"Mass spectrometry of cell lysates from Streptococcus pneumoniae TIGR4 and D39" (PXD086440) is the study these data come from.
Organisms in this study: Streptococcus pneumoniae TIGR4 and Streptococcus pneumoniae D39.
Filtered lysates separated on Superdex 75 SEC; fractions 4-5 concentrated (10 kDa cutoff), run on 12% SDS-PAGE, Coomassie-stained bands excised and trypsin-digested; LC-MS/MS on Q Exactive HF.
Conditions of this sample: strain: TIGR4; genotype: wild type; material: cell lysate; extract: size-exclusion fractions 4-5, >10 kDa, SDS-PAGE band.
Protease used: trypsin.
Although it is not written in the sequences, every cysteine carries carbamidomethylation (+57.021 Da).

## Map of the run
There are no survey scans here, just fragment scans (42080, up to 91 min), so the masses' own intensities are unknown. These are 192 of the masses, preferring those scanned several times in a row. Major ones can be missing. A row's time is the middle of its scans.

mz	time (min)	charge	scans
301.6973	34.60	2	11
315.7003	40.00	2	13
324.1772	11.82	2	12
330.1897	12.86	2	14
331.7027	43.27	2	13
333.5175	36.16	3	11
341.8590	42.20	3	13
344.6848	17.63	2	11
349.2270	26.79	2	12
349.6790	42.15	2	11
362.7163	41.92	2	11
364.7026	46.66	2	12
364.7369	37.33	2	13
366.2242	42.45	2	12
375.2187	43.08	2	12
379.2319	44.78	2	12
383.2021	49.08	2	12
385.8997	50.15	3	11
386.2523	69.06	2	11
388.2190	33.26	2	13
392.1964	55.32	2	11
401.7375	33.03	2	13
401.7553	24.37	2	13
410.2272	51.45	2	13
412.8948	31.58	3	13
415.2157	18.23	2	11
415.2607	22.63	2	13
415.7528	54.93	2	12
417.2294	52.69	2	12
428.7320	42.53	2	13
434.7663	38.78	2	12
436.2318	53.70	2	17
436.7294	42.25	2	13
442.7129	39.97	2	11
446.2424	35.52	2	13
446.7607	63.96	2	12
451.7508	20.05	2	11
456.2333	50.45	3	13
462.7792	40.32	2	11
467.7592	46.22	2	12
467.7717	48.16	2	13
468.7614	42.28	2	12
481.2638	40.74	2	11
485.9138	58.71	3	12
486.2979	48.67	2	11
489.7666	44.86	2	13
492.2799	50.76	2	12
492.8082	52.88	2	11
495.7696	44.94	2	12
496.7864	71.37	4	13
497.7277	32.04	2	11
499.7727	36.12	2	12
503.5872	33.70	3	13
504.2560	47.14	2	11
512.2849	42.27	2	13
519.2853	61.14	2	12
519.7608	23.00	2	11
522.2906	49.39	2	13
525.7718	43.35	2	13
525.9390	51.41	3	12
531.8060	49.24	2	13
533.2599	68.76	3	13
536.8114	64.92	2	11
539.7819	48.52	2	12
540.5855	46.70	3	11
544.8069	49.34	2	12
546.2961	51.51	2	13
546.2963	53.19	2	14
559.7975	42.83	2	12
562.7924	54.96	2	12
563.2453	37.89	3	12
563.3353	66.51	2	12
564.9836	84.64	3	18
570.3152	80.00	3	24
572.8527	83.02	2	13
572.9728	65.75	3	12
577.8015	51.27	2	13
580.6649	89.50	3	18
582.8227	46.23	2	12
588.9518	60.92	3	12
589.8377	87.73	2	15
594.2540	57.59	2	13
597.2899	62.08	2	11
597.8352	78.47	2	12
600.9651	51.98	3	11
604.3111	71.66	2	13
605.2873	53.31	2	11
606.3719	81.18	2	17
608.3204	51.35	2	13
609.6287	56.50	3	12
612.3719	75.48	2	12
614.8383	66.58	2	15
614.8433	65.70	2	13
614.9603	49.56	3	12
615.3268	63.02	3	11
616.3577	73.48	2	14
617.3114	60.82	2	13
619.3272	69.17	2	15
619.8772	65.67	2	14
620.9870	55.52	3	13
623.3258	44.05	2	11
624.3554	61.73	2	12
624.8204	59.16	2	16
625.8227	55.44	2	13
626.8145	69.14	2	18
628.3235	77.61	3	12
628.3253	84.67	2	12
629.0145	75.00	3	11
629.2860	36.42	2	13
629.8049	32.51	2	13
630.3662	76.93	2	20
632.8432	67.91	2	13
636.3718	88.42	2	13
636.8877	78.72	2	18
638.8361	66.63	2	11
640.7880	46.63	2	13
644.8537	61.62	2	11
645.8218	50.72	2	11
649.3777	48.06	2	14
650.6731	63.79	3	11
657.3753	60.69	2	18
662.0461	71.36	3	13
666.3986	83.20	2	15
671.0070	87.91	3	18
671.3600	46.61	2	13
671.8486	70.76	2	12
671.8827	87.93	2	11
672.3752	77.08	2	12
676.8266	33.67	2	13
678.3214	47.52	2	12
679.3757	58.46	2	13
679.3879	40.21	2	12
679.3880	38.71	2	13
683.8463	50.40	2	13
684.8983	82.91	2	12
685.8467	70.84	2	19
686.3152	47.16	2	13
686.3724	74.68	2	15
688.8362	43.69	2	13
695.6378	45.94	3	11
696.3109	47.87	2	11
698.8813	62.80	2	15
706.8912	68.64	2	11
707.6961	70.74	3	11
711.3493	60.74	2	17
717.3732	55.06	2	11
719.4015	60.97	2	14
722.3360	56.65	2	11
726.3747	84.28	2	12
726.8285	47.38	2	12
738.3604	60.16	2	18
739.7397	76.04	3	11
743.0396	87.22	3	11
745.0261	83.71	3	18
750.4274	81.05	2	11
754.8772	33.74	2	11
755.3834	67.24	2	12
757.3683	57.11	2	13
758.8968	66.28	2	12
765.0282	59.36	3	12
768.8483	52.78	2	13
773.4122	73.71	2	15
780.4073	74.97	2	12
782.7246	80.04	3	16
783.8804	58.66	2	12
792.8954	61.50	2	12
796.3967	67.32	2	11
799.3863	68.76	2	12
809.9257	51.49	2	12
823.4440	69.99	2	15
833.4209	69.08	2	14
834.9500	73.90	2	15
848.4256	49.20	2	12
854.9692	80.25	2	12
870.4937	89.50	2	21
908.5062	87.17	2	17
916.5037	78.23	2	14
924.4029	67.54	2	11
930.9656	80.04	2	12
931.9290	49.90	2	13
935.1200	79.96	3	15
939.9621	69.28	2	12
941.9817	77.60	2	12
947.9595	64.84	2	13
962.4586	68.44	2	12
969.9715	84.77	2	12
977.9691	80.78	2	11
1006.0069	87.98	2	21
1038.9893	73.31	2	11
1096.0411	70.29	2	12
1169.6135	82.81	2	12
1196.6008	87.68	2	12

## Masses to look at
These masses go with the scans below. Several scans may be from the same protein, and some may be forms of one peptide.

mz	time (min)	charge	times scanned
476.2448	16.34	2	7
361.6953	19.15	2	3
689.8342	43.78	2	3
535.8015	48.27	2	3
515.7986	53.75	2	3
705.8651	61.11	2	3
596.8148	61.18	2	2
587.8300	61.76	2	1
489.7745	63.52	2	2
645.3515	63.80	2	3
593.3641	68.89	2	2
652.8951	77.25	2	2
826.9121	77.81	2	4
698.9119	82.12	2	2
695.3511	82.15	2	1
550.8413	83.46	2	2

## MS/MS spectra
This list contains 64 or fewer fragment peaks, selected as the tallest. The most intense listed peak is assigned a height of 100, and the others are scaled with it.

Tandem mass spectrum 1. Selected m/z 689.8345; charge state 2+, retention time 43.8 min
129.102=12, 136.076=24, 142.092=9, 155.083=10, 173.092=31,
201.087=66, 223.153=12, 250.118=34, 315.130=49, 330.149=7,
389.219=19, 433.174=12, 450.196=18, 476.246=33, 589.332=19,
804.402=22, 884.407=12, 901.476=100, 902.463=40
Top candidate: AENYPSQLSGGQK (prob. 99%)
From: Methionine import ATP-binding protein MetN (metN, Q97T09)
Fragment assignments:
| m/z | ion |
|---|---|
| 389.219 | y4+ |
| 476.246 | y5+ |
| 589.332 | y6+ |
| 901.476 | y9+ |
| 201.087 | b2+ |
| 315.130 | b3+ |
| 129.102 | y1-H2O+ |
| 173.092 | a2+ |
| 136.076 | imm(Y) |

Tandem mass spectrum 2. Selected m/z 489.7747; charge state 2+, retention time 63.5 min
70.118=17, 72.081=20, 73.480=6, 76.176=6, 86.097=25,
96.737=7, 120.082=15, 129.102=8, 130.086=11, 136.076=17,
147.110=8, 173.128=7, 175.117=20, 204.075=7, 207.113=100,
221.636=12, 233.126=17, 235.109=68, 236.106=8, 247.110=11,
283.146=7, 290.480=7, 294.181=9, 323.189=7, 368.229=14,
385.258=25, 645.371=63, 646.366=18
Top candidate: SFVPYPIR (prob. 95%)
From: Cd(2+)-exporting ATPase (SPD_1927, A0A0H2ZRH7)
Fragment assignments:
| m/z | ion |
|---|---|
| 175.117 | y1+ |
| 385.258 | y3+ |
| 645.371 | y5+ |
| 323.189 | y5++ |
| 235.109 | b2+ |
| 368.229 | y3-NH3+ |
| 207.113 | a2+ |
| 72.081 | imm(V) |
| 86.097 | imm(L/I) |
| 120.082 | imm(F) |
| 136.076 | imm(Y) |

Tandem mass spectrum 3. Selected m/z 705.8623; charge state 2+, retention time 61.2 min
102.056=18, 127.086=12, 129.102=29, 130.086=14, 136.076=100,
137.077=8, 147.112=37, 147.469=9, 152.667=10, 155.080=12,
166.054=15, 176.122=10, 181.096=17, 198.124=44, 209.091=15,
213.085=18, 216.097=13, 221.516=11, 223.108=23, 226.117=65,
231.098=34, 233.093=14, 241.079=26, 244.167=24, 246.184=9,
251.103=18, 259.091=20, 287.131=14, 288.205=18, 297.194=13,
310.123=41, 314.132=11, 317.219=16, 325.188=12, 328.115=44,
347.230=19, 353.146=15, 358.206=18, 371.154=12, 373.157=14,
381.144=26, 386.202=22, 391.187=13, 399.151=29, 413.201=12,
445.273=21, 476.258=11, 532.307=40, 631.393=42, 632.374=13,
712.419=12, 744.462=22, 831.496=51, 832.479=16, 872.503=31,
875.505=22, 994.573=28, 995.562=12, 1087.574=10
Top candidate: EESAYSIVSGAAVK (prob. 99%)
From: Cd(2+)-exporting ATPase (SPD_1927, A0A0H2ZRH7)
Fragment assignments:
| m/z | ion |
|---|---|
| 147.112 | y1+ |
| 246.184 | y2+ |
| 317.219 | y3+ |
| 445.273 | y5+ |
| 532.307 | y6+ |
| 744.462 | y8+ |
| 831.496 | y9+ |
| 994.573 | y10+ |
| 259.091 | b2+ |
| 129.102 | y1-H2O+ |
| 130.086 | y1-NH3+ |
| 241.079 | b2-H2O+ |
| 328.115 | b3-H2O+ |
| 399.151 | b4-H2O+ |
| 102.056 | a1+ |
| 231.098 | a2+ |
| 216.097 | int. SGA |
| 136.076 | imm(Y) |
| 137.077 | imm(Y) M+1 |

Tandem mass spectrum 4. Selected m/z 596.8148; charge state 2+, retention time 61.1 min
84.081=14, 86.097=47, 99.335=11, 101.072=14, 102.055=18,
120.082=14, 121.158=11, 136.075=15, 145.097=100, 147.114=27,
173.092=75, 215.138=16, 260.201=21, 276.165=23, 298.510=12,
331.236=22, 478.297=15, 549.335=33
Top candidate: TAEENVAFALK (prob. 95%)
From: Methionine import ATP-binding protein MetN (metN, Q97T09)
Fragment assignments:
| m/z | ion |
|---|---|
| 147.114 | y1+ |
| 260.201 | y2+ |
| 331.236 | y3+ |
| 478.297 | y4+ |
| 549.335 | y5+ |
| 173.092 | b2+ |
| 145.097 | a2+ |
| 84.081 | imm(K-NH3) |
| 86.097 | imm(L/I) |
| 102.055 | imm(E) |
| 120.082 | imm(F) |

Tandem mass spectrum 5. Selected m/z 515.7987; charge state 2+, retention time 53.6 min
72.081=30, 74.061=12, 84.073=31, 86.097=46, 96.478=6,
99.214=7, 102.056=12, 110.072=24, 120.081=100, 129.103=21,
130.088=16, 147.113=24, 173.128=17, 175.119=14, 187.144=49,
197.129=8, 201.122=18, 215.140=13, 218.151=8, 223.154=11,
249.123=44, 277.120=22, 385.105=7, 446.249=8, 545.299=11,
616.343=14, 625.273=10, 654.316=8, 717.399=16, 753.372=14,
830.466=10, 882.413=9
Top candidate: VTLTAEQLR (prob. 99%)
From: Methionine import ATP-binding protein MetN (metN, Q97T09)
Fragment assignments:
| m/z | ion |
|---|---|
| 175.119 | y1+ |
| 545.299 | y4+ |
| 616.343 | y5+ |
| 717.399 | y6+ |
| 830.466 | y7+ |
| 201.122 | b2+ |
| 173.128 | a2+ |
| 72.081 | imm(V) |
| 74.061 | imm(T) |
| 86.097 | imm(L/I) |
| 102.056 | imm(E) |

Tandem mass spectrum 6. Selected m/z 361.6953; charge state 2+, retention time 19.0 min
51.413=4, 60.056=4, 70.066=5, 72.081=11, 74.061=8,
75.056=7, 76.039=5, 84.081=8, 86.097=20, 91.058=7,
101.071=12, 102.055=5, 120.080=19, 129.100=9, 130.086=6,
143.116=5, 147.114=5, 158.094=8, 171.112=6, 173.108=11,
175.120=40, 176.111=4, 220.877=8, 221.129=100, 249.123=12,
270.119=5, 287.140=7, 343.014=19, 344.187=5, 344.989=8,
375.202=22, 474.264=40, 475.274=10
Top candidate: none found

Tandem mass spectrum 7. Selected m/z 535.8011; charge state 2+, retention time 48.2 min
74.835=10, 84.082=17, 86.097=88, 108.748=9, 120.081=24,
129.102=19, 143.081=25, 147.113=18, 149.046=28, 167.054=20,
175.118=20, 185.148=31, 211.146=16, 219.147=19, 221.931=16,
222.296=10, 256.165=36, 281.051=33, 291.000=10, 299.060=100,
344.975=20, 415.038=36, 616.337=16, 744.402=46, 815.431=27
Top candidate: AALAGAQEAIR (prob. 99%)
From: Methionine import ATP-binding protein MetN (metN, Q97T09)
Fragment assignments:
| m/z | ion |
|---|---|
| 175.118 | y1+ |
| 616.337 | y5+ |
| 744.402 | y7+ |
| 815.431 | y8+ |
| 143.081 | b2+ |
| 256.165 | b3+ |
| 86.097 | imm(L/I) |

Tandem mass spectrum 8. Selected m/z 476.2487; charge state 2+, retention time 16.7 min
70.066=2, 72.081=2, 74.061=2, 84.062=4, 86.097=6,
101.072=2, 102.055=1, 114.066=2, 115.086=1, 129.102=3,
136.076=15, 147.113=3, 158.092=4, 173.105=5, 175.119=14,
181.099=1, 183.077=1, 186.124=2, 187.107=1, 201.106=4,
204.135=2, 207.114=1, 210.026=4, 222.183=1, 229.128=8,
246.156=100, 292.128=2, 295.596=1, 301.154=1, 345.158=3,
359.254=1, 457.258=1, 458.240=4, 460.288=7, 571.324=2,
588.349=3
Top candidate: EAYQTLAR (prob. 95%)
From: Cd(2+)-exporting ATPase (SPD_1927, A0A0H2ZRH7)
Fragment assignments:
| m/z | ion |
|---|---|
| 175.119 | y1+ |
| 246.156 | y2+ |
| 460.288 | y4+ |
| 588.349 | y5+ |
| 158.092 | y1-NH3+ |
| 229.128 | y2-NH3+ |
| 571.324 | y5-NH3+ |
| 183.077 | b2-H2O+ |
| 102.055 | a1+ |
| 292.128 | int. YQ |
| 74.061 | imm(T) |
| 86.097 | imm(L/I) |
| 101.072 | imm(Q) |
| 136.076 | imm(Y) |

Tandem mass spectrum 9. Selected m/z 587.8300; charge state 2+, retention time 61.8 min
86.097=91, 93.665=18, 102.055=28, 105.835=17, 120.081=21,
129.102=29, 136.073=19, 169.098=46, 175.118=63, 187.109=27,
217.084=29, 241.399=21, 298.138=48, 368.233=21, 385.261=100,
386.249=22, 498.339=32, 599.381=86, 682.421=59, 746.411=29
Top candidate: VSELM[Oxidation]TLPIR (prob. 99%)
From: Cd(2+)-exporting ATPase (SPD_1927, A0A0H2ZRH7)
Fragment assignments:
| m/z | ion |
|---|---|
| 175.118 | y1+ |
| 385.261 | y3+ |
| 498.339 | y4+ |
| 599.381 | y5+ |
| 746.411 | y6+ |
| 187.109 | b2+ |
| 368.233 | y3-NH3+ |
| 682.421 | y6-CH4SO+ |
| 169.098 | b2-H2O+ |
| 298.138 | b3-H2O+ |
| 86.097 | imm(L/I) |
| 102.055 | imm(E) |

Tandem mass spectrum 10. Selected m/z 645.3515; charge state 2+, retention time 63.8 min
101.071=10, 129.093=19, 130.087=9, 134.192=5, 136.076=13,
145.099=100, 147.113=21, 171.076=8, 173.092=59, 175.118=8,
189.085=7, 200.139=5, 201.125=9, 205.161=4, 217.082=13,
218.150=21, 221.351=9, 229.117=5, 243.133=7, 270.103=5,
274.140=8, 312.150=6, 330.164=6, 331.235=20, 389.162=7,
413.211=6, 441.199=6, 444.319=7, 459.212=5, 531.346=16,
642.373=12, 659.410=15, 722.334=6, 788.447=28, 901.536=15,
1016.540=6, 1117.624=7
Top candidate: TATDLEQSLLAK (prob. 99%)
From: Cd(2+)-exporting ATPase (SPD_1927, A0A0H2ZRH7)
Fragment assignments:
| m/z | ion |
|---|---|
| 147.113 | y1+ |
| 218.150 | y2+ |
| 331.235 | y3+ |
| 444.319 | y4+ |
| 531.346 | y5+ |
| 659.410 | y6+ |
| 788.447 | y7+ |
| 901.536 | y8+ |
| 1117.624 | y10+ |
| 173.092 | b2+ |
| 274.140 | b3+ |
| 389.162 | b4+ |
| 130.087 | y1-NH3+ |
| 200.139 | y2-H2O+ |
| 201.125 | y2-NH3+ |
| 145.099 | a2+ |
| 189.085 | int. TD-CO |
| 217.082 | int. TD |
| 229.117 | int. DL |
| 243.133 | int. LE |
| 330.164 | int. TDL |
| 459.212 | int. TDLE |
| 101.071 | imm(Q) |

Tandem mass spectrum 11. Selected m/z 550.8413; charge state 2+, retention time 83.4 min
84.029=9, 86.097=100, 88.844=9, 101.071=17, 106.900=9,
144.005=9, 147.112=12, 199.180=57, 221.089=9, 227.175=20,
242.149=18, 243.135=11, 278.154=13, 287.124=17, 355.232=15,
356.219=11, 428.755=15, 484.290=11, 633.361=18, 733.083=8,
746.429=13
Top candidate: ILQLIELMK (prob. 50%); alternatively LLQLIELMK (prob. 50%)
The I/L forms fit the peaks equally well.
From: Cd(2+)-exporting ATPase (SPD_1927, A0A0H2ZRH7)
Fragment assignments for the leading candidate:
| m/z | ion |
|---|---|
| 147.112 | y1+ |
| 278.154 | y2+ |
| 633.361 | y5+ |
| 227.175 | b2+ |
| 355.232 | b3+ |
| 199.180 | a2+ |
| 242.149 | int. LQ |
| 356.219 | int. LIE |
| 86.097 | imm(L/I) |
| 101.071 | imm(Q) |

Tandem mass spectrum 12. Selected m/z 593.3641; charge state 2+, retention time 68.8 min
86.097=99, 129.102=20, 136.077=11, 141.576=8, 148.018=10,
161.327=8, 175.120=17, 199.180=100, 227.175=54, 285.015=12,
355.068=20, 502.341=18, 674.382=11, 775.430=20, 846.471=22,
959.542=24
Top candidate: LILATGDTLIR (prob. 99%)
From: Cd(2+)-exporting ATPase (SPD_1927, A0A0H2ZRH7)
Fragment assignments:
| m/z | ion |
|---|---|
| 175.120 | y1+ |
| 502.341 | y4+ |
| 674.382 | y6+ |
| 775.430 | y7+ |
| 846.471 | y8+ |
| 959.542 | y9+ |
| 227.175 | b2+ |
| 199.180 | a2+ |
| 86.097 | imm(L/I) |

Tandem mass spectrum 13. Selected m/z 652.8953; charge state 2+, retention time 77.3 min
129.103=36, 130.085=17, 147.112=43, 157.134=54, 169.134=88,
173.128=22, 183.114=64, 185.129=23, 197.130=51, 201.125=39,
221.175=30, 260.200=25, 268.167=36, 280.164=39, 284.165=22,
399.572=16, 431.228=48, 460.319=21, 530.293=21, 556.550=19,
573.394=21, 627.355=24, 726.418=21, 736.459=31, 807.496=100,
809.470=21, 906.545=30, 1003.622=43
Top candidate: ISTPVAYLTVIK (prob. 99%)
From: Cd(2+)-exporting ATPase (SPD_1927, A0A0H2ZRH7)
Fragment assignments:
| m/z | ion |
|---|---|
| 147.112 | y1+ |
| 260.200 | y2+ |
| 460.319 | y4+ |
| 573.394 | y5+ |
| 736.459 | y6+ |
| 807.496 | y7+ |
| 1003.622 | y9+ |
| 201.125 | b2+ |
| 129.103 | y1-H2O+ |
| 130.085 | y1-NH3+ |
| 183.114 | b2-H2O+ |
| 284.165 | b3-H2O+ |
| 173.128 | a2+ |
| 169.134 | int. PV-CO |
| 197.130 | int. PV |
| 268.167 | int. PVA |
| 431.228 | int. PVAY |

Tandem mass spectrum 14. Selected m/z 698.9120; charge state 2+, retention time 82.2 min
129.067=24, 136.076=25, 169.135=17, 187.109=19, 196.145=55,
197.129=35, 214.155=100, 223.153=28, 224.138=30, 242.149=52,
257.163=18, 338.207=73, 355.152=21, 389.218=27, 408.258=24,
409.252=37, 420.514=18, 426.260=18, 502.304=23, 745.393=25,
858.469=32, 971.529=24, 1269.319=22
Top candidate: QILALLQDLNQK (prob. 90%)
From: Methionine import ATP-binding protein MetN (metN, Q97T09)
Fragment assignments:
| m/z | ion |
|---|---|
| 389.218 | y3+ |
| 502.304 | y4+ |
| 745.393 | y6+ |
| 858.469 | y7+ |
| 242.149 | b2+ |
| 257.163 | y2-H2O+ |
| 224.138 | b2-H2O+ |
| 338.207 | b3-NH3+ |
| 408.258 | b4-H2O+ |
| 409.252 | b4-NH3+ |
| 214.155 | a2+ |

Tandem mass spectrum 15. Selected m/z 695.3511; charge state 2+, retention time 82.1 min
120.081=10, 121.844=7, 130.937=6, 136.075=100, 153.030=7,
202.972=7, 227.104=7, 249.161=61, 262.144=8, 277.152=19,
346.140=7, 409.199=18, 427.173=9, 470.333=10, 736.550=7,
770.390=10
Top candidate: YLEVDTFLFDK (prob. 60%); alternatively anything else (prob. 40%)
From: Cd(2+)-exporting ATPase (SPD_1927, A0A0H2ZRH7), if the peptide is right
Fragment assignments:
| m/z | ion |
|---|---|
| 262.144 | y2+ |
| 277.152 | b2+ |
| 249.161 | a2+ |
| 120.081 | imm(F) |
| 136.075 | imm(Y) |

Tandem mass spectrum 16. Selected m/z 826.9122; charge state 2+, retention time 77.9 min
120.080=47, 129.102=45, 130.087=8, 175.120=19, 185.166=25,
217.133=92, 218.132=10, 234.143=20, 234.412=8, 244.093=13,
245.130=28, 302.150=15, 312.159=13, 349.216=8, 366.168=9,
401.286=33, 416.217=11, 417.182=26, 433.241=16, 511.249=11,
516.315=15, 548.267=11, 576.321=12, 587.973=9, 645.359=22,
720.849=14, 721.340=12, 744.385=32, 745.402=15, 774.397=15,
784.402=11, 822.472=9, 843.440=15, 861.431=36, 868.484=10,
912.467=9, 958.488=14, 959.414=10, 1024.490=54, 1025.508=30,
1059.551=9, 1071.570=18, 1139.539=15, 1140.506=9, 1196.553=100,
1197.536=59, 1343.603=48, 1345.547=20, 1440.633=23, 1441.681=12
Top candidate: VLPFGDYSEEDILR (prob. 99%)
From: Cd(2+)-exporting ATPase (SPD_1927, A0A0H2ZRH7)
Fragment assignments:
| m/z | ion |
|---|---|
| 175.120 | y1+ |
| 401.286 | y3+ |
| 516.315 | y4+ |
| 645.359 | y5+ |
| 774.397 | y6+ |
| 861.431 | y7+ |
| 1024.490 | y8+ |
| 1139.539 | y9+ |
| 1196.553 | y10+ |
| 1343.603 | y11+ |
| 720.849 | y12++ |
| 185.166 | a2+ |
| 302.150 | int. PFG |
| 120.080 | imm(F) |
Apparently also in the isolation window: KALEADGVQFPIHLDVPVDQASK (3+, m/z 826.44): y2+ 234.143, y4+ 433.241, y5+ 548.267, y7+ 744.385, y9+ 958.488, b10+ 1059.551, y10+ 1071.570

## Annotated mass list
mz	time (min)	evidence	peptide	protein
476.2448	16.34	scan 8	EAYQTLAR	Cd(2+)-exporting ATPase (A0A0H2ZRH7)
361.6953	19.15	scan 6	not assigned	-
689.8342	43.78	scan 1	AENYPSQLSGGQK	metN
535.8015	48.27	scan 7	AALAGAQEAIR	metN
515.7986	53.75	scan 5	VTLTAEQLR	metN
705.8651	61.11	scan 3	EESAYSIVSGAAVK	Cd(2+)-exporting ATPase (A0A0H2ZRH7)
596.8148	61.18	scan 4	TAEENVAFALK	metN
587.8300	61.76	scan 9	VSELM[Oxidation]TLPIR	Cd(2+)-exporting ATPase (A0A0H2ZRH7)
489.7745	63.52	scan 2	SFVPYPIR	Cd(2+)-exporting ATPase (A0A0H2ZRH7)
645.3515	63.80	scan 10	TATDLEQSLLAK	Cd(2+)-exporting ATPase (A0A0H2ZRH7)
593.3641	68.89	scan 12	LILATGDTLIR	Cd(2+)-exporting ATPase (A0A0H2ZRH7)
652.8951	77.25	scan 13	ISTPVAYLTVIK	Cd(2+)-exporting ATPase (A0A0H2ZRH7)
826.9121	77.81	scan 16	VLPFGDYSEEDILR	Cd(2+)-exporting ATPase (A0A0H2ZRH7)
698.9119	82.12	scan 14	QILALLQDLNQK	metN
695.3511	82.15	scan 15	YLEVDTFLFDK (uncertain)	Cd(2+)-exporting ATPase (A0A0H2ZRH7), if the peptide is right
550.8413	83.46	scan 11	ILQLIELMK (I or L uncertain)	Cd(2+)-exporting ATPase (A0A0H2ZRH7)

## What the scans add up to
- Scans 1, 4, 5, 7 and 14: 5 peptides of Methionine import ATP-binding protein MetN (metN, Q97T09). These scans cover residues 78-86, 106-116, 142-154, 186-197 and 330-340 of its 353 residues.
- Scans 2, 3, 8, 9, 10, 11, 12, 13 and 16: 9 peptides of Cd(2+)-exporting ATPase (SPD_1927, A0A0H2ZRH7). These scans cover residues 77-86, 88-101, 107-114, 128-135, 181-192, 283-291, 346-357, 399-412 and 533-543 of its 687 residues. Scan 15 may belong here too.